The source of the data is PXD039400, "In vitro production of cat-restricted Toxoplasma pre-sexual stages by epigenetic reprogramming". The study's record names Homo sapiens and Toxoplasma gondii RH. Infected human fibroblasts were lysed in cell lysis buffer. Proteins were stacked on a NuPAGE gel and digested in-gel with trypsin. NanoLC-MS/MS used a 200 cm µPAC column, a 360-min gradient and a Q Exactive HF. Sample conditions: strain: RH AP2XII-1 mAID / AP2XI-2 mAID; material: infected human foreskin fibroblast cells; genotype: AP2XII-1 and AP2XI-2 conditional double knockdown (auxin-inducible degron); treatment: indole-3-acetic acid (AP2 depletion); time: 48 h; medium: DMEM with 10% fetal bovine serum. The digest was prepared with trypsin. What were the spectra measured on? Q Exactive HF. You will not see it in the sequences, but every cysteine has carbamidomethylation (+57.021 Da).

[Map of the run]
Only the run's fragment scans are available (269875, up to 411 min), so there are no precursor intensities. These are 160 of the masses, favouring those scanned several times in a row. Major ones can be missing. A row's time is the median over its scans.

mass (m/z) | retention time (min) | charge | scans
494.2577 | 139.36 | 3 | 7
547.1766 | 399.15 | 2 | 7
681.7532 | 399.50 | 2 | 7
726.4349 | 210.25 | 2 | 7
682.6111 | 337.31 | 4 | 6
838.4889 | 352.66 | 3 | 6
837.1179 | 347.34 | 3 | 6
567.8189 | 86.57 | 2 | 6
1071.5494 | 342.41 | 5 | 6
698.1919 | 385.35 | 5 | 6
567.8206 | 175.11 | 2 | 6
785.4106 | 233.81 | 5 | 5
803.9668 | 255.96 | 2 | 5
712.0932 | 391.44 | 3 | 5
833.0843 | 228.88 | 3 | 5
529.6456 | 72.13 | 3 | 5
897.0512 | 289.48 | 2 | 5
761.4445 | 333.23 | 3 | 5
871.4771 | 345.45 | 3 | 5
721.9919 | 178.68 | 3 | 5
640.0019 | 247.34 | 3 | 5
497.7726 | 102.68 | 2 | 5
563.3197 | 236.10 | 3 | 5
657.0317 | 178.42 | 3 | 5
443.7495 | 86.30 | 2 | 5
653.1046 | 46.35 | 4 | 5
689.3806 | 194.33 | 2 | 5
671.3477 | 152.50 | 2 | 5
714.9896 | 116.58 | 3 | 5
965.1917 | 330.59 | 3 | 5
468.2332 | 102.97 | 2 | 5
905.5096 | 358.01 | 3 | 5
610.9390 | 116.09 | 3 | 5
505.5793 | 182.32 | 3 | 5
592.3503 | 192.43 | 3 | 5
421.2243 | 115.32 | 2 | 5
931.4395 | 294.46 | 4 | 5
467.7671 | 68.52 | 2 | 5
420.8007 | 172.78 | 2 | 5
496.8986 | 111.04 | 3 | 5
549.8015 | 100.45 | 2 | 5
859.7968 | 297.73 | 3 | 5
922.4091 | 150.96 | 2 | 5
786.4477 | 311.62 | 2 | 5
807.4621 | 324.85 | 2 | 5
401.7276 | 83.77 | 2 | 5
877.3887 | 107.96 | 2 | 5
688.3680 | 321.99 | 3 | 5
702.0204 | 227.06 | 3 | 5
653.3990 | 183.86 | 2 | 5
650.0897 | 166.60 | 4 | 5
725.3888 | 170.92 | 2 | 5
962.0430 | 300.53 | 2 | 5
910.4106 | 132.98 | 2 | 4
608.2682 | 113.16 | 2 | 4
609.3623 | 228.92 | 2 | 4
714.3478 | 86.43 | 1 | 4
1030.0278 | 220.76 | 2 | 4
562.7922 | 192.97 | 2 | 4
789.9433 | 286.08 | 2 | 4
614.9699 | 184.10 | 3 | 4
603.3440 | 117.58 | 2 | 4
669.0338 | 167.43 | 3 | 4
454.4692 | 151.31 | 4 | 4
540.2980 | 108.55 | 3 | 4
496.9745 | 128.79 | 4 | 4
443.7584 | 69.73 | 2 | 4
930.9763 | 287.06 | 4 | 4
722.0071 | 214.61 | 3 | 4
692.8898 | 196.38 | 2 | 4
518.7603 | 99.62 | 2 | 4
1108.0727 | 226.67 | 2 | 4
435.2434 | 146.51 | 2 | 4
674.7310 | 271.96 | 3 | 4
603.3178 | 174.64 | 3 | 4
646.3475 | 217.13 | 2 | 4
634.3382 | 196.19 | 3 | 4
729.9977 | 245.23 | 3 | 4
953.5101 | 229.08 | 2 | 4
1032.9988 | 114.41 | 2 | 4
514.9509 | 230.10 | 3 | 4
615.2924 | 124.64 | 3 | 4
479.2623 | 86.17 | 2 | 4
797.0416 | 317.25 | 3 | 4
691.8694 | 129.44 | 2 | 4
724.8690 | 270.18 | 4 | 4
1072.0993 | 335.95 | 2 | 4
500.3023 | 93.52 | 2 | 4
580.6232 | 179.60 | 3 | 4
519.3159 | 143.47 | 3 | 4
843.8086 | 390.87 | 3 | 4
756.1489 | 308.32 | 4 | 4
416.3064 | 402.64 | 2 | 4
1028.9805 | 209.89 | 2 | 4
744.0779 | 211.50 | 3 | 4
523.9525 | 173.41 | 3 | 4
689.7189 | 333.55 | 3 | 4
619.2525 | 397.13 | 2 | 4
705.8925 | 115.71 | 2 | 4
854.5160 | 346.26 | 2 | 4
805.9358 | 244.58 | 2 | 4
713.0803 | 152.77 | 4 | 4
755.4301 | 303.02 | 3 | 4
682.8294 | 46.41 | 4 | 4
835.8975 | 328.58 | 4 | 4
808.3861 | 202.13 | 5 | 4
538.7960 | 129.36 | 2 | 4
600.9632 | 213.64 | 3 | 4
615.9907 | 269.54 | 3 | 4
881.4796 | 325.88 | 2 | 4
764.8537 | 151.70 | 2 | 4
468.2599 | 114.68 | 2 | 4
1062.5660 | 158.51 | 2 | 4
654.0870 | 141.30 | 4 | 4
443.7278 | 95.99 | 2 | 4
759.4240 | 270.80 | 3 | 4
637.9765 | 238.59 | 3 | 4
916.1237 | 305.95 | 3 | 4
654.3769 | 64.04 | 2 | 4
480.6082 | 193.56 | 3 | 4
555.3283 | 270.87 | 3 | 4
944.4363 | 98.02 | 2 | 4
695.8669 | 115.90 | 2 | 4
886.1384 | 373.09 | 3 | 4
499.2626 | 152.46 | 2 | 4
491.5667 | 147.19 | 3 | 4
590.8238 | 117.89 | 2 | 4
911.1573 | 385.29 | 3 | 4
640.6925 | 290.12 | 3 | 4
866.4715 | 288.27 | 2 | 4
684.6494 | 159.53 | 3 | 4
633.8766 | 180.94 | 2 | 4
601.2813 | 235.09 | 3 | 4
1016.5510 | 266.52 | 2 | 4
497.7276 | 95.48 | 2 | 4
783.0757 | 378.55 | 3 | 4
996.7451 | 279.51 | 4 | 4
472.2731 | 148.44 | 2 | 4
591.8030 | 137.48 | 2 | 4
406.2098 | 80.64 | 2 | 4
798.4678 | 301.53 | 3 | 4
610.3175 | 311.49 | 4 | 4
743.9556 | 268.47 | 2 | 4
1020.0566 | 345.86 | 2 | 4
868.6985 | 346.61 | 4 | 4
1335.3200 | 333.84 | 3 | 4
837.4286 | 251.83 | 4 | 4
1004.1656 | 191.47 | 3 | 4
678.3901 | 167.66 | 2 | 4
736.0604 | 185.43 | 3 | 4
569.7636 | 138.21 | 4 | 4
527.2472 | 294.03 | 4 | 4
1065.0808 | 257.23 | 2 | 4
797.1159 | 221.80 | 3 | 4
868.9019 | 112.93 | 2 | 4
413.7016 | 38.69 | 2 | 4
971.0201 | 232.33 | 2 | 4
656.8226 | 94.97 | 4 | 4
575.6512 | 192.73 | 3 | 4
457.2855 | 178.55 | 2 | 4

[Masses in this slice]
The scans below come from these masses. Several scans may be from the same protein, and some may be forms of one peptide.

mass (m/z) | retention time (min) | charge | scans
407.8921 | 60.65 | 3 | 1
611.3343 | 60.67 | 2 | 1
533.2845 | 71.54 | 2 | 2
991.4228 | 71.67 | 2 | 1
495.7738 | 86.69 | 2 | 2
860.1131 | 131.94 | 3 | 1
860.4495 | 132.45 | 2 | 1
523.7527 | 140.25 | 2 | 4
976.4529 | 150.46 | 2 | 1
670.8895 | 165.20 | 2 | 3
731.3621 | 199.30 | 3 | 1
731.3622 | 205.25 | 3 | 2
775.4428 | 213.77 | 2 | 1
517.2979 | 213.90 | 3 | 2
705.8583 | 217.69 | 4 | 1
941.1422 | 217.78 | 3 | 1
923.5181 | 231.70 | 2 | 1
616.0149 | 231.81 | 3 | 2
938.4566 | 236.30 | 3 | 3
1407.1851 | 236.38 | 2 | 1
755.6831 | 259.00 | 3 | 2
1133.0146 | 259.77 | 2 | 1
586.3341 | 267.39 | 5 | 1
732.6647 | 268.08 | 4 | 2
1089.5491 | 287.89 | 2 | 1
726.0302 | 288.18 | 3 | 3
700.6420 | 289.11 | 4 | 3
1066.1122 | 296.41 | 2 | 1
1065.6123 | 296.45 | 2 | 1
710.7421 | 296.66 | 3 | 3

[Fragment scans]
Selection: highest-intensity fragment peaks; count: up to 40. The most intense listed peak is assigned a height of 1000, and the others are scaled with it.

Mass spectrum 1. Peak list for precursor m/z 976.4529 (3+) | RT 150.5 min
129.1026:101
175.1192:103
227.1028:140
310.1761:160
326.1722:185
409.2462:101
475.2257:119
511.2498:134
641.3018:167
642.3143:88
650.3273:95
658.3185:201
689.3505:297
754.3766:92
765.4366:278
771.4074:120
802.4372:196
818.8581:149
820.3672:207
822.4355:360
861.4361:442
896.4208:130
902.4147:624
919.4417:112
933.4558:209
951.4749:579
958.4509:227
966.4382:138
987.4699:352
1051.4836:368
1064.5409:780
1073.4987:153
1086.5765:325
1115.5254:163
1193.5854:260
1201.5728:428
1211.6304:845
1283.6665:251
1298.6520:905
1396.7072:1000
Peptide matches: unidentified
Several fragments fit a peptide of similar m/z: KVPEVNAFIEGNEIVYK, charge 2, m/z 975.02; its peaks: y2 310.1761, y3 409.2462, y7 822.4355, y8 951.4749, y10 1211.6304, y12 1396.7072

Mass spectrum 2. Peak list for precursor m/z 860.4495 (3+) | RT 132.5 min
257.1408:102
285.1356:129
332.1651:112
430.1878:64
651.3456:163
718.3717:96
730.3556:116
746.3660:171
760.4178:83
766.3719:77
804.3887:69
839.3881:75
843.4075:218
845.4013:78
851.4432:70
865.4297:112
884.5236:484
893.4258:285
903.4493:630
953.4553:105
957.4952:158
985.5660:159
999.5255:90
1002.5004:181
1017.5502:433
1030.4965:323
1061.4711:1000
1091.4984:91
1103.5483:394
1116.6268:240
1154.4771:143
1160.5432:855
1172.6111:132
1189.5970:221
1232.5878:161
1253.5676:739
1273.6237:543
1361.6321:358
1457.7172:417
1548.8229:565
Peptide matches:
1. HFYGLQFHPEVTHTPQGTQLLK via the M+1 peak (90%)
Labelled peaks:
m/z 1548.8229: y14
m/z 884.5236: y8
m/z 1103.5483: b19 2+
m/z 1030.4965: b8
m/z 893.4258: b7
m/z 1002.5004: a8
m/z 746.3660: b6
m/z 985.5660: y9
m/z 285.1356: b2
m/z 257.1408: a2
m/z 718.3717: a6
m/z 839.3881: b14-NH3 2+
m/z 430.1878: b3-H2O

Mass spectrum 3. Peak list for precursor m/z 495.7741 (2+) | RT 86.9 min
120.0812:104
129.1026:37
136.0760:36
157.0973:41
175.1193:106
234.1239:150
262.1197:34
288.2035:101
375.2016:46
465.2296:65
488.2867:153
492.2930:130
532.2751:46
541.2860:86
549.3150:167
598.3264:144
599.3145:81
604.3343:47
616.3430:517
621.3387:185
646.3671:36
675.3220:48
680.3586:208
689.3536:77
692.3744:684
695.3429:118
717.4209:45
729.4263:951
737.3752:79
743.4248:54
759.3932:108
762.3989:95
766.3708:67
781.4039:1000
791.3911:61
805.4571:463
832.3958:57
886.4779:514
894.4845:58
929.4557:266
Peptide matches:
1. NFLQAEIR (99%)
Labelled peaks:
m/z 729.4263: y6
m/z 616.3430: y5
m/z 488.2867: y4
m/z 234.1239: a2
m/z 598.3264: y5-H2O
m/z 175.1193: y1
m/z 120.0812: imm. F
m/z 288.2035: y2
m/z 599.3145: y5-NH3
m/z 375.2016: b3
m/z 262.1197: b2

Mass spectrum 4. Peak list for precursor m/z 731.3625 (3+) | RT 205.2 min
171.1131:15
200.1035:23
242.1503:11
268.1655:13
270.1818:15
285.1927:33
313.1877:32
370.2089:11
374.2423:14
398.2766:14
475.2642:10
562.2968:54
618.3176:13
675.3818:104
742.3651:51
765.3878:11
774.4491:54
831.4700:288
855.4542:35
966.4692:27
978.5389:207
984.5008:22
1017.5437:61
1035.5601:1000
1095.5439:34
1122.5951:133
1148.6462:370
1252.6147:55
Peptide matches:
1. VAVLGICYGM[+15.9949]QEICHALGGK (90%)
Labelled peaks:
m/z 1252.6147: y12-CH4SO
m/z 742.3651: y7
m/z 855.4542: y8
m/z 1095.5439: y10-NH3
m/z 966.4692: b17 2+
m/z 984.5008: y9
m/z 270.1818: b3
m/z 171.1131: b2
m/z 374.2423: y4
Further peaks fit a co-eluting peptide: AGALLGFGVLSSNVR, charge 2, m/z 730.92; its peaks: b3 200.1035, b4 313.1877, y4 475.2642, y5 562.2968, y6 675.3818, y7 774.4491, y8 831.4700, y9 978.5389, y10 1035.5601, y11 1148.6462

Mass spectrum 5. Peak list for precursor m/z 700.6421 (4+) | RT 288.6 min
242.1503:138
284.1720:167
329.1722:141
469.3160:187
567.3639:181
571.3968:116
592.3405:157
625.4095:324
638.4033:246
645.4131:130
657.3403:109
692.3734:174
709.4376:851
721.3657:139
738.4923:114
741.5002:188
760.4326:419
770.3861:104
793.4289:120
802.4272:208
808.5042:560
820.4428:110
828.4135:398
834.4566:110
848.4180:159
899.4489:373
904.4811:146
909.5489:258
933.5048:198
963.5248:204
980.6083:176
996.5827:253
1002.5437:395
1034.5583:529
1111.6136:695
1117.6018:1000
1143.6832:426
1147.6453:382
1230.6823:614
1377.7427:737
Peptide matches:
1. IQTLVGDAHVLGALSGGVDSTVAAALVHK (90%)
Labelled peaks:
m/z 709.4376: y7
m/z 1111.6136: y11
m/z 808.5042: y8
m/z 1034.5583: b10
m/z 1147.6453: b11
m/z 909.5489: y9
m/z 996.5827: y10
m/z 638.4033: y6
m/z 567.3639: y5
m/z 284.1720: y2
m/z 242.1503: b2

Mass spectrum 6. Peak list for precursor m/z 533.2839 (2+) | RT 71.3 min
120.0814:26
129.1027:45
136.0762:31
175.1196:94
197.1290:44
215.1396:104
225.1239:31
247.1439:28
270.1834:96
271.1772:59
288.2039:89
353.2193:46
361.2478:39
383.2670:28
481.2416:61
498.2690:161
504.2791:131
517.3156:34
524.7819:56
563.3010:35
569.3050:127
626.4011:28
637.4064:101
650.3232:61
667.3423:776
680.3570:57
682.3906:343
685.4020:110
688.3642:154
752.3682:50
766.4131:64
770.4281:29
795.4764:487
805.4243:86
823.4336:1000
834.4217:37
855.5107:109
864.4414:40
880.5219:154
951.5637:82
Peptide matches:
1. EIGVYSELR (99%)
Labelled peaks:
m/z 823.4336: y7
m/z 667.3423: y5
m/z 504.2791: y4
m/z 215.1396: a2
m/z 270.1834: internal-IGV
m/z 175.1196: y1
m/z 288.2039: y2
m/z 805.4243: y7-H2O
m/z 766.4131: y6
m/z 650.3232: y5-NH3
m/z 271.1772: y2-NH3
m/z 136.0762: imm. Y
m/z 225.1239: b2-H2O

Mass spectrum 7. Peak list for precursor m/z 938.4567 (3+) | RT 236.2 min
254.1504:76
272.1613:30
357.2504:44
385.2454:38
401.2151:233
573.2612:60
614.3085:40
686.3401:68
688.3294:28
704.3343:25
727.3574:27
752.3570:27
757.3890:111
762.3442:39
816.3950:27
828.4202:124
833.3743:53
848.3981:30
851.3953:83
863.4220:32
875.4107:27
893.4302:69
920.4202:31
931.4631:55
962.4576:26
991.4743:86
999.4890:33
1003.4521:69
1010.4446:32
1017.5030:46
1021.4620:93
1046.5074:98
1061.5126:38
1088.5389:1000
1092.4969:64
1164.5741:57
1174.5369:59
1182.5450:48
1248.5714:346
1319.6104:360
Peptide matches:
1. VTAIPEGFTTFASTAACPYAAIGDPER (90%)
Labelled peaks:
m/z 1088.5389: y10
m/z 1319.6104: y12
m/z 1248.5714: y11
m/z 401.2151: y3
m/z 828.4202: y8
m/z 757.3890: y7
m/z 991.4743: y9
m/z 254.1504: b3-H2O
m/z 686.3401: y6
m/z 573.2612: y5
m/z 357.2504: a4
m/z 385.2454: b4
m/z 272.1613: b3

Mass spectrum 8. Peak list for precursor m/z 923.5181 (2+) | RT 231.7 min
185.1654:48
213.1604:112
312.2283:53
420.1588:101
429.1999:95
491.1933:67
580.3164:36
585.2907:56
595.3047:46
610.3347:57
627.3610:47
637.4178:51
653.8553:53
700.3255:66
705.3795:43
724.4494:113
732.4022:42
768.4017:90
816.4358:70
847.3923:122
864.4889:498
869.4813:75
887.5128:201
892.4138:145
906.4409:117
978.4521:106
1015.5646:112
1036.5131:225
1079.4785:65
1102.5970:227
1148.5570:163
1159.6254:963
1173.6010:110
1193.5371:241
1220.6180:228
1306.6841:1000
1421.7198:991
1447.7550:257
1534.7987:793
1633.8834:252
Peptide matches:
1. VLVLDFGSQYSHLIVR (99%)
Labelled peaks:
m/z 1306.6841: y11
m/z 1421.7198: y12
m/z 1159.6254: y10
m/z 1534.7987: y13
m/z 1633.8834: y14
m/z 1102.5970: y9
m/z 887.5128: y7
m/z 724.4494: y6
m/z 213.1604: b2
m/z 1015.5646: y8
m/z 653.8553: y11 2+
m/z 312.2283: b3
m/z 637.4178: y5
m/z 185.1654: a2
m/z 580.3164: y10 2+

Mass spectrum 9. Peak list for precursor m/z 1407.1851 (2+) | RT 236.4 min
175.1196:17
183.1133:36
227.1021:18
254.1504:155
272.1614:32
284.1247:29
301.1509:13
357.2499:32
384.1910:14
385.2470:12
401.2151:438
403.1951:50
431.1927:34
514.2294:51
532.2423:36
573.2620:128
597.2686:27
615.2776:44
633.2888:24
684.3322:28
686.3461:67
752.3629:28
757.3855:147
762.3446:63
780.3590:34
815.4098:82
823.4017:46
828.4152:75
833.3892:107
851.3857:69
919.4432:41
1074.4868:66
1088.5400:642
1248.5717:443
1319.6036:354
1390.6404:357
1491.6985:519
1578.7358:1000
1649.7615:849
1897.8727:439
The same neutral mass as scan 7, at another charge and at about the same time. The peaks in common include scan 7's y3, y5, y6, y7, y8, y10, y11 and y12.
Peptide matches:
1. VTAIPEGFTTFASTAACPYAAIGDPER (99%)
Labelled peaks:
m/z 1578.7358: y15
m/z 1649.7615: y16
m/z 1088.5400: y10
m/z 1491.6985: y14
m/z 1248.5717: y11
m/z 1897.8727: y18
m/z 401.2151: y3
m/z 1390.6404: y13
m/z 1319.6036: y12
m/z 254.1504: b3-H2O
m/z 757.3855: y7
m/z 573.2620: y5
m/z 828.4152: y8
m/z 686.3461: y6
m/z 403.1951: internal-PYAA
m/z 532.2423: internal-PEGFT
m/z 183.1133: b2-H2O
m/z 431.1927: internal-PEGF
m/z 357.2499: a4
m/z 272.1614: b3
m/z 284.1247: internal-PEG
m/z 633.2888: internal-PEGFTT
m/z 227.1021: internal-PE
m/z 175.1196: y1
m/z 384.1910: y3-NH3
m/z 385.2470: b4

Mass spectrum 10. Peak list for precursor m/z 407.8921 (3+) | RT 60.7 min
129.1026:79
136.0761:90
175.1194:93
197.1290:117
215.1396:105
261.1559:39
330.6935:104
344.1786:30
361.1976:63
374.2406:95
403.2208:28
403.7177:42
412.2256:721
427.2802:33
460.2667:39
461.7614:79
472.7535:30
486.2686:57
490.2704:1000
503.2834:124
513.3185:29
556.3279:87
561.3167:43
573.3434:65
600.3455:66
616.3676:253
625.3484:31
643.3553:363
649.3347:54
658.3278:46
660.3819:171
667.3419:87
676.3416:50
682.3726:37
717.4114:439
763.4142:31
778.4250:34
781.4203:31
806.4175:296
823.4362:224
Against scan 6, the neutral mass is about 156.10 Da heavier. Recurring here: that scan's y1. Moved by the same mass: scan 6's y4 to 660.3819 (y5 here), y5 to 823.4362 (y6 here).
Peptide matches:
1. EIGVYSELRR (99%)
Labelled peaks:
m/z 490.2704: y8 2+
m/z 412.2256: y6 2+
m/z 643.3553: y5-NH3
m/z 806.4175: y6-NH3
m/z 823.4362: y6
m/z 660.3819: y5
m/z 215.1396: a2
m/z 330.6935: y5 2+
m/z 175.1194: y1
m/z 136.0761: imm. Y
m/z 556.3279: y4-NH3
m/z 461.7614: y7 2+
m/z 573.3434: y4
m/z 486.2686: internal-SELR
m/z 403.7177: y6-NH3 2+
m/z 427.2802: y3-NH3
m/z 403.2208: y6-H2O 2+

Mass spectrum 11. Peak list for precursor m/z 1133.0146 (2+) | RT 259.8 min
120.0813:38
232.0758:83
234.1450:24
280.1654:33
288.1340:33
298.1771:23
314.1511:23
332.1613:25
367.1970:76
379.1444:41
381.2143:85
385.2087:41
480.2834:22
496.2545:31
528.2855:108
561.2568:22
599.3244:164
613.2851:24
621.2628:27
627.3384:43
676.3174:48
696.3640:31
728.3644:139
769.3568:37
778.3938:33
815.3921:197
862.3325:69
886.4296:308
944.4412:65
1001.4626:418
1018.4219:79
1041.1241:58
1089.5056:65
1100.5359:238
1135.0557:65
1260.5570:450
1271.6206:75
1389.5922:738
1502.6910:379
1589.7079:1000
Peptide matches:
1. ACFPSLSIECVDASEAFFSK (99%)
Labelled peaks:
m/z 1589.7079: y14
m/z 1389.5922: y12
m/z 1260.5570: y11
m/z 1001.4626: y9
m/z 1502.6910: y13
m/z 886.4296: y8
m/z 1100.5359: y10
m/z 815.3921: y7
m/z 599.3244: y5
m/z 728.3644: y6
m/z 528.2855: y4
m/z 381.2143: y3
m/z 232.0758: b2
m/z 676.3174: b6
m/z 627.3384: internal-PSLSIE
m/z 385.2087: internal-PSLS
m/z 379.1444: b3
m/z 120.0813: imm. F
m/z 280.1654: internal-PSL-H2O
m/z 332.1613: internal-FPS
m/z 234.1450: y2
m/z 298.1771: internal-PSL
m/z 314.1511: internal-FPS-H2O

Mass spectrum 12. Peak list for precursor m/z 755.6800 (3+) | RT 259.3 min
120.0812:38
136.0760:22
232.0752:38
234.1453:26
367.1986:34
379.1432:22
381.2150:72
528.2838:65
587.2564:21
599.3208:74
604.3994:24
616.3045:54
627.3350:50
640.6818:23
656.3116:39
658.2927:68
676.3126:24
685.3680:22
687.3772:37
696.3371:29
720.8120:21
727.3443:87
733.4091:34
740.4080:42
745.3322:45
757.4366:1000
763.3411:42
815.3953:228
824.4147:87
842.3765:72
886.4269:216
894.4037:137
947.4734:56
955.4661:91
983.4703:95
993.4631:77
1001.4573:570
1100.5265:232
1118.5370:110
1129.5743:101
Same neutral mass as scan 11, at another charge and at about the same time. Recurring here: scan 11's y2, y3, y4, y5, y7, y8, y9 and y10.
Peptide matches:
1. ACFPSLSIECVDASEAFFSK (99%)
Labelled peaks:
m/z 1001.4573: y9
m/z 1100.5265: y10
m/z 815.3953: y7
m/z 886.4269: y8
m/z 599.3208: y5
m/z 381.2150: y3
m/z 528.2838: y4
m/z 627.3350: internal-PSLSIE
m/z 745.3322: b7-H2O
m/z 763.3411: b7
m/z 232.0752: b2
m/z 120.0812: imm. F
m/z 234.1453: y2
m/z 676.3126: b6
m/z 379.1432: b3

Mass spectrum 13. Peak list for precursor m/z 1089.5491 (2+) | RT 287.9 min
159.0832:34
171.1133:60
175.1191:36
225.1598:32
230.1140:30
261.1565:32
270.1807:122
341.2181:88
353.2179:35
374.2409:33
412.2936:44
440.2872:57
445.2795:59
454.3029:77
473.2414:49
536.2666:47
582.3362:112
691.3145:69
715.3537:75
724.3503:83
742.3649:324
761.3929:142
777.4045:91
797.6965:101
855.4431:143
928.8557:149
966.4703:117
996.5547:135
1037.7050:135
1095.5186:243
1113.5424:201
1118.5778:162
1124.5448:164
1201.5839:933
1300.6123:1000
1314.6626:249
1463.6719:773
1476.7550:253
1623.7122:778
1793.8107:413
Peptide matches:
1. VAVLGICYGMQEICHALGGK via the M+2 peak (99%)
Labelled peaks:
m/z 1300.6123: y12
m/z 1623.7122: y14
m/z 1463.6719: y13
m/z 1793.8107: y16
m/z 742.3649: y7
m/z 1095.5186: y10-NH3
m/z 855.4431: y8
m/z 270.1807: b3
m/z 966.4703: y9-H2O
m/z 582.3362: y6
m/z 341.2181: internal-AVLG
m/z 171.1133: b2
m/z 445.2795: y5
m/z 440.2872: b5
m/z 412.2936: a5
m/z 374.2409: y4
m/z 261.1565: y3

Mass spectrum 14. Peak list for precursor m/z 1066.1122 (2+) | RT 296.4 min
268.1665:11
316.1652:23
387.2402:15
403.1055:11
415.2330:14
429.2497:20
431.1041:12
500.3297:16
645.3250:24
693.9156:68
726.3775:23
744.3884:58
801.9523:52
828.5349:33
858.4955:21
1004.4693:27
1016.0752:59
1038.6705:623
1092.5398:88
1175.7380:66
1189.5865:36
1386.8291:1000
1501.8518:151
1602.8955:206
Peptide matches:
1. VPAFLTDPNHPIGSLLLGLR via the M+1 peak (99%)
Labelled peaks:
m/z 1386.8291: y13
m/z 1038.6705: y10
m/z 1602.8955: y15
m/z 1501.8518: y14
m/z 1092.5398: b10
m/z 693.9156: y13 2+
m/z 1175.7380: y11
m/z 1016.0752: y19 2+
m/z 744.3884: b7
m/z 801.9523: y15 2+
m/z 1189.5865: b11
m/z 828.5349: y8
m/z 645.3250: internal-PAFLTD
m/z 726.3775: b7-H2O
m/z 316.1652: internal-PAF
m/z 858.4955: y16 2+
m/z 429.2497: internal-PAFL
m/z 387.2402: a4
m/z 415.2330: b4
m/z 268.1665: b3

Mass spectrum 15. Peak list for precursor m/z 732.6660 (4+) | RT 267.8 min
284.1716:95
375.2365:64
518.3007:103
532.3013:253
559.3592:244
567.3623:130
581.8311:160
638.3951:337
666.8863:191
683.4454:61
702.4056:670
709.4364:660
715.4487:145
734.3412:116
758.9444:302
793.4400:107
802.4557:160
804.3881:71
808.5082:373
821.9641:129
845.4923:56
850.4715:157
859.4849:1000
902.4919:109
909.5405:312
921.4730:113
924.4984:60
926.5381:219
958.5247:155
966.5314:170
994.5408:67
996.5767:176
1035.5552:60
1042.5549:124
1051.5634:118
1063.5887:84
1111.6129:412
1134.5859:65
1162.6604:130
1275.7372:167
Against scan 5, the neutral mass is about 128.10 Da heavier. Recurring here: scan 5's y2, y5, y6, y7, y8, y9, y10 and y11. Shifted by that mass: that scan's b10 to 1162.6604 (b11 here), b11 to 1275.7372 (b12 here).
Peptide matches:
1. KIQTLVGDAHVLGALSGGVDSTVAAALVHK (99%)
Labelled peaks:
m/z 859.4849: b18 2+
m/z 702.4056: b14 2+
m/z 709.4364: y7
m/z 1111.6129: y11
m/z 808.5082: y8
m/z 638.3951: y6
m/z 909.5405: y9
m/z 758.9444: b15 2+
m/z 532.3013: b10 2+
m/z 926.5381: b9
m/z 666.8863: b13 2+
m/z 996.5767: y10
m/z 966.5314: b20 2+
m/z 1275.7372: b12
m/z 802.4557: b16 2+
m/z 581.8311: b11 2+
m/z 850.4715: b18-H2O 2+
m/z 567.3623: y5
m/z 1162.6604: b11
m/z 821.9641: b17-H2O 2+
m/z 1051.5634: b22-H2O 2+
m/z 284.1716: y2
m/z 1063.5887: b10
m/z 683.4454: b6

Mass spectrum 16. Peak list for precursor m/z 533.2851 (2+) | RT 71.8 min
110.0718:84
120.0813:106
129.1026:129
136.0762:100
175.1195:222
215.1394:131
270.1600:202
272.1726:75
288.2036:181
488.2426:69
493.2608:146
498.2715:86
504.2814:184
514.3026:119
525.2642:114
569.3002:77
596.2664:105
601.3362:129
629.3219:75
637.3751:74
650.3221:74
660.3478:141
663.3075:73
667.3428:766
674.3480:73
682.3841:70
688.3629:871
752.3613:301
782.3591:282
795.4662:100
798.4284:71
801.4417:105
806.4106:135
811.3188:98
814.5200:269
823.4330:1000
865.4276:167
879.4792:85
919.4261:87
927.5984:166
Same precursor as scan 6. Recurring here: scan 6's y1, y2, y4, y5 and y7.
Peptide matches:
1. EIGVYSELR (99%)
Labelled peaks:
m/z 823.4330: y7
m/z 667.3428: y5
m/z 175.1195: y1
m/z 504.2814: y4
m/z 288.2036: y2
m/z 806.4106: y7-NH3
m/z 215.1394: a2
m/z 136.0762: imm. Y
m/z 650.3221: y5-NH3

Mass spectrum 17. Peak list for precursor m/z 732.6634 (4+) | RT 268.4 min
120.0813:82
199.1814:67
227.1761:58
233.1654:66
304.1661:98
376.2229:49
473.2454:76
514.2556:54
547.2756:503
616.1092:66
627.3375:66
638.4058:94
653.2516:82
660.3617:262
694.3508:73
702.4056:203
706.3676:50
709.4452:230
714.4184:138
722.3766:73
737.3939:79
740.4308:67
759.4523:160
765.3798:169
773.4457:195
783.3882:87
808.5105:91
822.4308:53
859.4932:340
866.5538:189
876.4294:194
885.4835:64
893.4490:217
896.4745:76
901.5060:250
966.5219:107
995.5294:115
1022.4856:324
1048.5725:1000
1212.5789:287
The same precursor as scan 15. The peaks in common include scan 15's b14 2+, b18 2+, b20 2+, y6, y7 and y8.
Peptide matches:
1. KIQTLVGDAHVLGALSGGVDSTVAAALVHK (60%)
Labelled peaks:
m/z 859.4932: b18 2+
m/z 709.4452: y7
m/z 702.4056: b14 2+
m/z 966.5219: b20 2+
m/z 638.4058: y6
m/z 808.5105: y8
m/z 706.3676: y15 2+
Further peaks fit a co-eluting peptide: VGFIFQLLPSTDK, charge 2, m/z 732.91; its peaks: b3 304.1661, y5 547.2756, y6 660.3617, y7 773.4457, y8 901.5060, y9 1048.5725

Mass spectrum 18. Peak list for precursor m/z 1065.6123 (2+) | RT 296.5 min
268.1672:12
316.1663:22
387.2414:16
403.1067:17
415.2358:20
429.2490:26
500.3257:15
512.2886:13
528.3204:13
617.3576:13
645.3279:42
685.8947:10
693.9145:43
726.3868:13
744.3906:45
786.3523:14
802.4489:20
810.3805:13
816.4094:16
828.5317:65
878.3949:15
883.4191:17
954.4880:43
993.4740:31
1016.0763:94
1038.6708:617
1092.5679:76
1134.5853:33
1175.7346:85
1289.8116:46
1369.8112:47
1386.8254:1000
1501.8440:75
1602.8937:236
Peptide matches:
1. VPAFLTDPNHPIGSLLLGLR (90%)
Labelled peaks:
m/z 1386.8254: y13
m/z 1038.6708: y10
m/z 1602.8937: y15
m/z 1016.0763: y19 2+
m/z 1175.7346: y11
m/z 1092.5679: b10
m/z 1501.8440: y14
m/z 828.5317: y8
m/z 1369.8112: y13-NH3
m/z 744.3906: b7
m/z 693.9145: y13 2+
m/z 645.3279: internal-PAFLTD
m/z 429.2490: internal-PAFL
m/z 316.1663: internal-PAF
m/z 415.2358: b4
m/z 387.2414: a4
m/z 500.3257: a5
m/z 528.3204: b5
m/z 726.3868: b7-H2O
m/z 268.1672: b3

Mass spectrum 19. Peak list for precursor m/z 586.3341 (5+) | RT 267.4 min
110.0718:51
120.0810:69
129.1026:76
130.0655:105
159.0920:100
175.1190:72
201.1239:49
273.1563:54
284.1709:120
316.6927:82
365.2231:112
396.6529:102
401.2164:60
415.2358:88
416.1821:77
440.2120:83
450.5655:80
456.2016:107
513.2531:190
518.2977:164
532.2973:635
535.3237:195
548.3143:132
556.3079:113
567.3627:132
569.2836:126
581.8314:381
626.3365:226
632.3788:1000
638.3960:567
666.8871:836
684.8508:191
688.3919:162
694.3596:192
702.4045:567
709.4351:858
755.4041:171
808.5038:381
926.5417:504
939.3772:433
Same neutral mass as scan 15, at another charge and at about the same time. Recurring here: scan 15's b11 2+, b13 2+, b14 2+, y2, y5, y6, y7 and y8.
Peptide matches:
1. KIQTLVGDAHVLGALSGGVDSTVAAALVHK (90%)
Labelled peaks:
m/z 709.4351: y7
m/z 666.8871: b13 2+
m/z 532.2973: b10 2+
m/z 702.4045: b14 2+
m/z 638.3960: y6
m/z 581.8314: b11 2+
m/z 808.5038: y8
m/z 567.3627: y5
m/z 284.1709: y2
m/z 556.3079: y11 2+
m/z 129.1026: y1-H2O
m/z 110.0718: imm. H
m/z 201.1239: internal-LS

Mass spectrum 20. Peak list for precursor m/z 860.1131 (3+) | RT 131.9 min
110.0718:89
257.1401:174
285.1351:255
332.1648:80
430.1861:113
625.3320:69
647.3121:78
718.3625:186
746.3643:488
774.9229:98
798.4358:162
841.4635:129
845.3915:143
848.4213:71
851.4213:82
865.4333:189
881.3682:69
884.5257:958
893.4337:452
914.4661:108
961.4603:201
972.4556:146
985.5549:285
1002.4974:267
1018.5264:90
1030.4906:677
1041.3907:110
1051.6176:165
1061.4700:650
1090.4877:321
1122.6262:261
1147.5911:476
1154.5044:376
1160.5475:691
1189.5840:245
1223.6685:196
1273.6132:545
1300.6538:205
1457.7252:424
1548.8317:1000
Peptide matches:
1. HFYGLQFHPEVTHTPQGTQLLK (90%)
Labelled peaks:
m/z 1548.8317: y14
m/z 884.5257: y8
m/z 1030.4906: b8
m/z 746.3643: b6
m/z 1147.5911: y20 2+
m/z 893.4337: b7
m/z 985.5549: y9
m/z 1002.4974: a8
m/z 1122.6262: y10
m/z 285.1351: b2
m/z 1223.6685: y11
m/z 865.4333: a7
m/z 718.3625: a6
m/z 257.1401: a2
m/z 430.1861: b3-H2O
m/z 774.9229: y14 2+
m/z 110.0718: imm. H
m/z 625.3320: internal-PQGTQL

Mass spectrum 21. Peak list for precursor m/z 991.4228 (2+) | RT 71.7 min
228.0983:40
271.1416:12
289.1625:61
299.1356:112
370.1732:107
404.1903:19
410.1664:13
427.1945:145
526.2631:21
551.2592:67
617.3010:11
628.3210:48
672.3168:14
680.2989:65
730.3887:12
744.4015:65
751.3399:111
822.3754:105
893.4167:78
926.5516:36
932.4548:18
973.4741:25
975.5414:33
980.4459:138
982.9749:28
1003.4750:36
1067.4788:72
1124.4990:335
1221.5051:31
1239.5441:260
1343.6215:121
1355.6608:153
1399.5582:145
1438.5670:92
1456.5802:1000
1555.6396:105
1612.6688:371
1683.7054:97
Peptide matches:
1. [+42.0106]-ANAAGVGCDGSSAAAEFDGGR (99%)
Labelled peaks:
m/z 1456.5802: y15
m/z 1612.6688: y17
m/z 1124.4990: y12
m/z 427.1945: b5
m/z 1399.5582: y14
m/z 980.4459: y10
m/z 299.1356: b3
m/z 751.3399: y7
m/z 370.1732: b4
m/z 822.3754: y8
m/z 1555.6396: y16
m/z 1683.7054: y18
m/z 1438.5670: y15-H2O
m/z 893.4167: y9
m/z 1067.4788: y11
m/z 551.2592: y5
m/z 680.2989: y6
m/z 289.1625: y3
m/z 228.0983: b2
m/z 1221.5051: y13-H2O
m/z 526.2631: b6
m/z 404.1903: y4
m/z 410.1664: b5-NH3
m/z 271.1416: a3

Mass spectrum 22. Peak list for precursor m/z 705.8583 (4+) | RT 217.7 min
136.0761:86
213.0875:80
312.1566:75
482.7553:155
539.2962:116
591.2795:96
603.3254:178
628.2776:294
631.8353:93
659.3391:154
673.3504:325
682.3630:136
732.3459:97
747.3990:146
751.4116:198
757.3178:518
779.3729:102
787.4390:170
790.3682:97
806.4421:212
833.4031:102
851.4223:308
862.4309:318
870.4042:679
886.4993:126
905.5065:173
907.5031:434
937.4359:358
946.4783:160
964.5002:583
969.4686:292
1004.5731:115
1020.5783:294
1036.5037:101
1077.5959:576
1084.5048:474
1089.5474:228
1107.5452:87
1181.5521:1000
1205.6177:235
Peptide matches:
1. IHTHNTFLLQGTLYPDVIESCSFK (99%)
Labelled peaks:
m/z 1181.5521: y10
m/z 870.4042: y7
m/z 964.5002: b8
m/z 1077.5959: b9
m/z 757.3178: y6
m/z 1084.5048: y9
m/z 673.3504: b12-H2O 2+
m/z 851.4223: b7
m/z 628.2776: y5
m/z 969.4686: y8
m/z 603.3254: b10 2+
m/z 482.7553: b8 2+
m/z 682.3630: b12 2+
m/z 539.2962: b9 2+
m/z 833.4031: b7-H2O
m/z 591.2795: y10 2+
m/z 631.8353: b11 2+
m/z 136.0761: imm. Y
m/z 213.0875: internal-PD
m/z 312.1566: internal-PDV

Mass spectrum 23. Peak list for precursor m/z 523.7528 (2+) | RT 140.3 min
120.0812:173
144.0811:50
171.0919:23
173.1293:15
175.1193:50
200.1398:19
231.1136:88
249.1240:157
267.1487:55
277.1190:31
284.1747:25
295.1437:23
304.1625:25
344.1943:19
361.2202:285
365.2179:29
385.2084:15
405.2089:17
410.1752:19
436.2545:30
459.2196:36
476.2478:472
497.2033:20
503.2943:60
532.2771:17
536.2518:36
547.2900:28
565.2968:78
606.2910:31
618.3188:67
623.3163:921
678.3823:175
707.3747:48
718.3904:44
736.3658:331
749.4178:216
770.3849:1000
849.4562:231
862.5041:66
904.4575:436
Peptide matches:
1. EFFFDSVR (99%)
Labelled peaks:
m/z 770.3849: y6
m/z 623.3163: y5
m/z 476.2478: y4
m/z 361.2202: y3
m/z 120.0812: imm. F
m/z 249.1240: a2
m/z 267.1487: internal-FF-CO
m/z 175.1193: y1
m/z 459.2196: y4-NH3
m/z 277.1190: b2
m/z 606.2910: y5-NH3
m/z 295.1437: internal-FF
m/z 497.2033: internal-FFDS
m/z 410.1752: internal-FFD
m/z 344.1943: y3-NH3

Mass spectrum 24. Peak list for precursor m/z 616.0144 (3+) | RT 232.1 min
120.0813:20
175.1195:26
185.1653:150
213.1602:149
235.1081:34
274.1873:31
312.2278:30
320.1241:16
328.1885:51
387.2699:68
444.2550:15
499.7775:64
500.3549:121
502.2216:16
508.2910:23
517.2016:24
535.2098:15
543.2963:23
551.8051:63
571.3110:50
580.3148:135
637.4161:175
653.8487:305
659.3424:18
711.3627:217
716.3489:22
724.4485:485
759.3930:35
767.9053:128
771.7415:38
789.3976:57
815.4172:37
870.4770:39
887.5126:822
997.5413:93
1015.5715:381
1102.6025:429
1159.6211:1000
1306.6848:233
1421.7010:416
The same neutral mass as scan 8, at another charge and at about the same time. The peaks in common include that scan's y7, y8, y9, y10, y10 2+, y11, y11 2+ and y12.
Peptide matches:
1. VLVLDFGSQYSHLIVR (99%)
Labelled peaks:
m/z 1159.6211: y10
m/z 887.5126: y7
m/z 724.4485: y6
m/z 1102.6025: y9
m/z 1421.7010: y12
m/z 1015.5715: y8
m/z 653.8487: y11 2+
m/z 1306.6848: y11
m/z 711.3627: y12 2+
m/z 637.4161: y5
m/z 185.1653: a2
m/z 213.1602: b2
m/z 580.3148: y10 2+
m/z 767.9053: y13 2+
m/z 500.3549: y4
m/z 387.2699: y3
m/z 499.7775: y8-NH3 2+
m/z 551.8051: y9 2+
m/z 328.1885: internal-VLD
m/z 571.3110: y10-H2O 2+
m/z 870.4770: y7-NH3
m/z 759.3930: y13-NH3 2+
m/z 274.1873: y2
m/z 312.2278: b3
m/z 175.1195: y1
m/z 543.2963: y9-NH3 2+
m/z 508.2910: y8 2+
m/z 120.0813: imm. F
m/z 320.1241: internal-DFG
m/z 444.2550: y7 2+

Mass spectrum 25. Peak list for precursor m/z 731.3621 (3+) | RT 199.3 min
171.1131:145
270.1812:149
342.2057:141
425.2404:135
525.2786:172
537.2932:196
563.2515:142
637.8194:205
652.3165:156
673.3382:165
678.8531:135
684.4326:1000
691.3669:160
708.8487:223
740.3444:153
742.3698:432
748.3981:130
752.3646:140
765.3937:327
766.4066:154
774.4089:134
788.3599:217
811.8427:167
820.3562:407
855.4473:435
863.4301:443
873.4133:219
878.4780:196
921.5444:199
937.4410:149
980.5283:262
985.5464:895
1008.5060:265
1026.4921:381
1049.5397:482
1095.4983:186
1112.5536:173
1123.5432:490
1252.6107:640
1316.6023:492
Same precursor as scan 4, but 6 min earlier. Recurring here: scan 4's b2, b3, y7 and y8.
Peptide matches:
1. VAVLGICYGM[+15.9949]QEICHALGGK (90%)
Labelled peaks:
m/z 1252.6107: y12-CH4SO
m/z 1316.6023: y12
m/z 855.4473: y8
m/z 742.3698: y7
m/z 820.3562: y14 2+
m/z 788.3599: y14-CH4SO 2+
m/z 1112.5536: y10
m/z 811.8427: y14-NH3 2+
m/z 740.3444: y13 2+
m/z 270.1812: b3
m/z 171.1131: b2

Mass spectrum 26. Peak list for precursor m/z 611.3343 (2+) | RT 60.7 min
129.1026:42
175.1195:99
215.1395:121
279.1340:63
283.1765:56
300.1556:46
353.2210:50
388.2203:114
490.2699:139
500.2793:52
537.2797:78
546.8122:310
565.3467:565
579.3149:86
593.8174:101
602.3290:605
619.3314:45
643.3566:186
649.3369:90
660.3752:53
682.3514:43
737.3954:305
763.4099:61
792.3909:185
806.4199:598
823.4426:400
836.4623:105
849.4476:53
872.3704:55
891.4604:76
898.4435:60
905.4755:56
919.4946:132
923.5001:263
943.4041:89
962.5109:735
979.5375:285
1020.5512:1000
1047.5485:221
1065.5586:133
Same neutral mass as scan 10, at another charge and at about the same time. The peaks in common include that scan's y1, y5, y6 and y8 2+.
Peptide matches:
1. EIGVYSELRR (99%)
Labelled peaks:
m/z 962.5109: y8-NH3
m/z 602.3290: parent-H2O 2+
m/z 806.4199: y6-NH3
m/z 823.4426: y6
m/z 546.8122: y9 2+
m/z 979.5375: y8
m/z 1047.5485: b9
m/z 643.3566: y5-NH3
m/z 490.2699: y8 2+
m/z 215.1395: a2
m/z 175.1195: y1
m/z 660.3752: y5
m/z 300.1556: b3

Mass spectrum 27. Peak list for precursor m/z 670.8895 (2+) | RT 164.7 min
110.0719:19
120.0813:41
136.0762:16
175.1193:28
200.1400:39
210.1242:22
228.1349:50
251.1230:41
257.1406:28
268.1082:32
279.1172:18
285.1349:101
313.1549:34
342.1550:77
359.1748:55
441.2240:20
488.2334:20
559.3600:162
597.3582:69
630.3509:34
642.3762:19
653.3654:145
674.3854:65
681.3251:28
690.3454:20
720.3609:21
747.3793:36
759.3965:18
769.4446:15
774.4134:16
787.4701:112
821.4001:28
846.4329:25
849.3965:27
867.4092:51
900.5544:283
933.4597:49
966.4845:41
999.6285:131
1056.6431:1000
Peptide matches:
1. FHGVLIDTGLLR (99%)
Labelled peaks:
m/z 1056.6431: y10
m/z 900.5544: y8
m/z 559.3600: y5
m/z 999.6285: y9
m/z 787.4701: y7
m/z 285.1349: b2
m/z 342.1550: b3
m/z 597.3582: y11 2+
m/z 674.3854: y6
m/z 120.0813: imm. F
m/z 175.1193: y1
m/z 257.1406: a2
m/z 441.2240: b4
m/z 110.0719: imm. H

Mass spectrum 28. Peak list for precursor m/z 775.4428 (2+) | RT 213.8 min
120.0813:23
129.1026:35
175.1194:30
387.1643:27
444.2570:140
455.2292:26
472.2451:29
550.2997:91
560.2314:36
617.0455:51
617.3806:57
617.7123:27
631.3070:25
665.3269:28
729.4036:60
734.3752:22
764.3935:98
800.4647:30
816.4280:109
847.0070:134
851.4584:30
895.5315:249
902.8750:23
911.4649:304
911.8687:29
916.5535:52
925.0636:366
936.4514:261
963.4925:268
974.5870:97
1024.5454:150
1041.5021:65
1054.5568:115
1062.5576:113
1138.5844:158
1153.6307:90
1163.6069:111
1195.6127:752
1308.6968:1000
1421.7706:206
Peptide matches:
1. KIIGNLFVDEFVR (99%)
Labelled peaks:
m/z 1308.6968: y11
m/z 1195.6127: y10
m/z 911.4649: y7
m/z 1421.7706: y12
m/z 1138.5844: y9
m/z 1024.5454: y8
m/z 764.3935: y6
m/z 550.2997: y4
m/z 175.1194: y1
m/z 665.3269: y5
m/z 120.0813: imm. F
Further peaks fit a co-eluting peptide: QLFTVFSGIDPTAR, charge 2, m/z 776.41; its peaks: y4 444.2570, y8 816.4280, y9 963.4925, y10 1062.5576, y11 1163.6069

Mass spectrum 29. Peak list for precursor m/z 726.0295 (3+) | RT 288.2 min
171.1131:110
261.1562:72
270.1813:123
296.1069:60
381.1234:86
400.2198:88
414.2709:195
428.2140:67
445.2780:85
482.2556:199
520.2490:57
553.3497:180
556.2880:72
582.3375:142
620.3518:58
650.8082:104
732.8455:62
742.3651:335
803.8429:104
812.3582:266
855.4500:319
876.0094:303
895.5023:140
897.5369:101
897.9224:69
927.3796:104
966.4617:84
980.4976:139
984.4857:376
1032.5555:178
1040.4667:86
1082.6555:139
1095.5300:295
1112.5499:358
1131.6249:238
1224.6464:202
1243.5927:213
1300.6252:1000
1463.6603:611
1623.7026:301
Against scan 25, the neutral mass is about 16.00 Da lighter. Recurring here: that scan's b2, b3, y7, y8 and y10. Moved by the same mass, divided by the ion's charge: that scan's y12 to 1300.6252, y14 2+ to 812.3582.
Peptide matches:
1. VAVLGICYGMQEICHALGGK (99%)
Labelled peaks:
m/z 1300.6252: y12
m/z 1463.6603: y13
m/z 984.4857: y9
m/z 1112.5499: y10
m/z 742.3651: y7
m/z 855.4500: y8
m/z 1623.7026: y14
m/z 1095.5300: y10-NH3
m/z 812.3582: y14 2+
m/z 1243.5927: y11
m/z 582.3375: y6
m/z 270.1813: b3
m/z 171.1131: b2
m/z 650.8082: y12 2+
m/z 803.8429: y14-NH3 2+
m/z 381.1234: internal-CYG
m/z 445.2780: y5
m/z 261.1562: y3

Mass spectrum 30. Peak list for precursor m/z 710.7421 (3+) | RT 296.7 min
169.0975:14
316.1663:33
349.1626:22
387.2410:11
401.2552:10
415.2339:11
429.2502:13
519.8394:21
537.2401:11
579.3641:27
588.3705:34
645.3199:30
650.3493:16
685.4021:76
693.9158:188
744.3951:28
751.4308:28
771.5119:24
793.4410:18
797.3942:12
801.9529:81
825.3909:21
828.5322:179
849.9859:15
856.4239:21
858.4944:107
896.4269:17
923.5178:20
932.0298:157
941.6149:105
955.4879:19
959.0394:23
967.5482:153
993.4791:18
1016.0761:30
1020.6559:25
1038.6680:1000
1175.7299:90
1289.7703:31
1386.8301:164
The same neutral mass as scan 18, in a different charge state and at about the same time. The peaks in common include scan 18's b4, b7, y8, y10, y11, y13, y13 2+ and y19 2+.
Peptide matches:
1. VPAFLTDPNHPIGSLLLGLR (99%)
Labelled peaks:
m/z 1038.6680: y10
m/z 693.9158: y13 2+
m/z 828.5322: y8
m/z 1386.8301: y13
m/z 932.0298: y17 2+
m/z 967.5482: y18 2+
m/z 858.4944: y16 2+
m/z 941.6149: y9
m/z 1175.7299: y11
m/z 801.9529: y15 2+
m/z 685.4021: y13-NH3 2+
m/z 588.3705: y11 2+
m/z 316.1663: internal-PAF
m/z 1289.7703: y12
m/z 1016.0761: y19 2+
m/z 744.3951: b7
m/z 751.4308: y14 2+
m/z 579.3641: y11-H2O 2+
m/z 1020.6559: y10-H2O
m/z 771.5119: y7
m/z 959.0394: y18-NH3 2+
m/z 349.1626: internal-PNH
m/z 519.8394: y10 2+
m/z 923.5178: y17-NH3 2+
m/z 955.4879: b9
m/z 793.4410: y15-NH3 2+
m/z 849.9859: y16-NH3 2+
m/z 169.0975: internal-PA
m/z 429.2502: internal-PAFL
m/z 415.2339: b4
m/z 387.2410: a4

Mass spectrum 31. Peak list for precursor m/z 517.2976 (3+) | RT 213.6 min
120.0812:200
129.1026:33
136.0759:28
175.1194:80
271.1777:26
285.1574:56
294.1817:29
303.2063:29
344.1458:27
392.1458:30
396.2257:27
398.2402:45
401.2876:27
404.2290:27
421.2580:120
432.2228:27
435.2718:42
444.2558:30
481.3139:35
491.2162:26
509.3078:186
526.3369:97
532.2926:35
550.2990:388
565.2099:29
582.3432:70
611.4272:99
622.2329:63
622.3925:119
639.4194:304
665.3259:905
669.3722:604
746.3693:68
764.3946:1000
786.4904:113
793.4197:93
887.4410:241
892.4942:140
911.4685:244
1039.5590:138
The same neutral mass as scan 28, in a different charge state and at about the same time. Recurring here: scan 28's y1, y4, y5, y6 and y7.
Peptide matches:
1. KIIGNLFVDEFVR (99%)
Labelled peaks:
m/z 764.3946: y6
m/z 665.3259: y5
m/z 550.2990: y4
m/z 639.4194: b6
m/z 911.4685: y7
m/z 120.0812: imm. F
m/z 509.3078: b5-NH3
m/z 421.2580: y3
m/z 622.3925: b6-NH3
m/z 786.4904: b7
m/z 611.4272: a6
m/z 526.3369: b5
m/z 175.1194: y1
m/z 285.1574: internal-IGN
m/z 398.2402: internal-IIGN
m/z 532.2926: y4-H2O
m/z 392.1458: internal-DEF
m/z 344.1458: internal-VDE
m/z 404.2290: y3-NH3
m/z 432.2228: internal-GNLF
m/z 491.2162: internal-FVDE

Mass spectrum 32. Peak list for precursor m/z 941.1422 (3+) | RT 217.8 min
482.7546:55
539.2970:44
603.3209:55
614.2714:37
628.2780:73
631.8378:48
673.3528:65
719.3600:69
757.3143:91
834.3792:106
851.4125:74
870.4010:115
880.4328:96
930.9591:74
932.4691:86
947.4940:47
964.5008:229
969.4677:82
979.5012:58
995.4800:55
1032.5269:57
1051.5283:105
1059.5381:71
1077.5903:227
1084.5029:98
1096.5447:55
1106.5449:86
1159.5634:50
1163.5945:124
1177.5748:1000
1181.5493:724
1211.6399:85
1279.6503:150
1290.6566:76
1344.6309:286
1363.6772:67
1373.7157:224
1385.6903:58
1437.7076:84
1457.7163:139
Peptide matches:
1. IHTHNTFLLQGTLYPDVIESCSFK via the M+1 peak (99%)
Labelled peaks:
m/z 1181.5493: y10
m/z 1344.6309: y11
m/z 964.5008: b8
m/z 1077.5903: b9
m/z 1457.7163: y12
m/z 870.4010: y7
m/z 834.3792: b7-NH3
m/z 1084.5029: y9
m/z 757.3143: y6
m/z 969.4677: y8
m/z 851.4125: b7
m/z 628.2780: y5
m/z 673.3528: b12-H2O 2+
m/z 482.7546: b8 2+
m/z 603.3209: b10 2+
m/z 631.8378: b11 2+
m/z 539.2970: b9 2+

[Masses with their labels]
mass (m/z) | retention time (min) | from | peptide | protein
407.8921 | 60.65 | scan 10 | EIGVYSELRR | GMP synthase [glutamine-hydrolyzing] (A0A0F7UX22)
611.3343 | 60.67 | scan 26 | EIGVYSELRR | GMP synthase [glutamine-hydrolyzing] (A0A0F7UX22)
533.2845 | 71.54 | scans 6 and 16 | EIGVYSELR | GMP synthase [glutamine-hydrolyzing] (A0A0F7UX22)
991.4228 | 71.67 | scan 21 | [+42.0106]-ANAAGVGCDGSSAAAEFDGGR | GMP synthase [glutamine-hydrolyzing] (A0A0F7UX22)
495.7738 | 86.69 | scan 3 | NFLQAEIR | GMP synthase [glutamine-hydrolyzing] (A0A0F7UX22)
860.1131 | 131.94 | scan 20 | HFYGLQFHPEVTHTPQGTQLLK | GMP synthase [glutamine-hydrolyzing] (A0A0F7UX22)
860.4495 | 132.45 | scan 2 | HFYGLQFHPEVTHTPQGTQLLK via the M+1 peak | GMP synthase [glutamine-hydrolyzing] (A0A0F7UX22)
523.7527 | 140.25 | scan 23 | EFFFDSVR | Protein translocation complex, SEC61 gamma subunit, putative (A0A0F7UXL5)
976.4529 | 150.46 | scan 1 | not assigned | -
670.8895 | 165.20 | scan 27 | FHGVLIDTGLLR | GMP synthase [glutamine-hydrolyzing] (A0A0F7UX22)
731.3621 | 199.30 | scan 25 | VAVLGICYGM[+15.9949]QEICHALGGK | GMP synthase [glutamine-hydrolyzing] (A0A0F7UX22)
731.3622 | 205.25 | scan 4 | VAVLGICYGM[+15.9949]QEICHALGGK | GMP synthase [glutamine-hydrolyzing] (A0A0F7UX22)
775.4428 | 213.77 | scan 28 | KIIGNLFVDEFVR | GMP synthase [glutamine-hydrolyzing] (A0A0F7UX22)
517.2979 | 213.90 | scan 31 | KIIGNLFVDEFVR | GMP synthase [glutamine-hydrolyzing] (A0A0F7UX22)
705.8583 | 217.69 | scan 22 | IHTHNTFLLQGTLYPDVIESCSFK | GMP synthase [glutamine-hydrolyzing] (A0A0F7UX22)
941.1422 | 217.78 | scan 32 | IHTHNTFLLQGTLYPDVIESCSFK via the M+1 peak | GMP synthase [glutamine-hydrolyzing] (A0A0F7UX22)
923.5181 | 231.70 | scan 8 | VLVLDFGSQYSHLIVR | GMP synthase [glutamine-hydrolyzing] (A0A0F7UX22)
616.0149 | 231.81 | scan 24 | VLVLDFGSQYSHLIVR | GMP synthase [glutamine-hydrolyzing] (A0A0F7UX22)
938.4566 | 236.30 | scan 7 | VTAIPEGFTTFASTAACPYAAIGDPER | GMP synthase [glutamine-hydrolyzing] (A0A0F7UX22)
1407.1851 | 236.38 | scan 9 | VTAIPEGFTTFASTAACPYAAIGDPER | GMP synthase [glutamine-hydrolyzing] (A0A0F7UX22)
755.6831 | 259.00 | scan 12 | ACFPSLSIECVDASEAFFSK | GMP synthase [glutamine-hydrolyzing] (A0A0F7UX22)
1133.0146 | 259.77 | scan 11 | ACFPSLSIECVDASEAFFSK | GMP synthase [glutamine-hydrolyzing] (A0A0F7UX22)
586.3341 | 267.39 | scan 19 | KIQTLVGDAHVLGALSGGVDSTVAAALVHK | GMP synthase [glutamine-hydrolyzing] (A0A0F7UX22)
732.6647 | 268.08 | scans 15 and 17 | KIQTLVGDAHVLGALSGGVDSTVAAALVHK | GMP synthase [glutamine-hydrolyzing] (A0A0F7UX22)
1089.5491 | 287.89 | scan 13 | VAVLGICYGMQEICHALGGK via the M+2 peak | GMP synthase [glutamine-hydrolyzing] (A0A0F7UX22)
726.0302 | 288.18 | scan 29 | VAVLGICYGMQEICHALGGK | GMP synthase [glutamine-hydrolyzing] (A0A0F7UX22)
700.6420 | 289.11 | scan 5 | IQTLVGDAHVLGALSGGVDSTVAAALVHK | GMP synthase [glutamine-hydrolyzing] (A0A0F7UX22)
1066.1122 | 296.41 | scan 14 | VPAFLTDPNHPIGSLLLGLR via the M+1 peak | Protein translocation complex, SEC61 gamma subunit, putative (A0A0F7UXL5)
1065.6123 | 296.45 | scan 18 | VPAFLTDPNHPIGSLLLGLR | Protein translocation complex, SEC61 gamma subunit, putative (A0A0F7UXL5)
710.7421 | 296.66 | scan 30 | VPAFLTDPNHPIGSLLLGLR | Protein translocation complex, SEC61 gamma subunit, putative (A0A0F7UXL5)

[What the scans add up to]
- Scans 2, 3, 4, 5, 6, 7, 8, 9, 10, 11, 12, 13, 15, 16, 19, 20, 21, 22, 24, 25, 26, 27, 28, 29, 31 and 32: 14 peptides of GMP synthase [glutamine-hydrolyzing] (BN1205_025130, A0A0F7UX22, Toxoplasma gondii). These scans cover residues 2-38, 42-51, 97-116, 187-235, 252-289, 295-306, 348-367, 379-391 and 398-421 of its 598 residues. Scan 17 may belong here too.
- Scans 14, 18, 23 and 30: 2 peptides of Protein translocation complex, SEC61 gamma subunit, putative (BN1205_025200, A0A0F7UXL5, Toxoplasma gondii). These scans cover residues 107-134 of its 184 residues.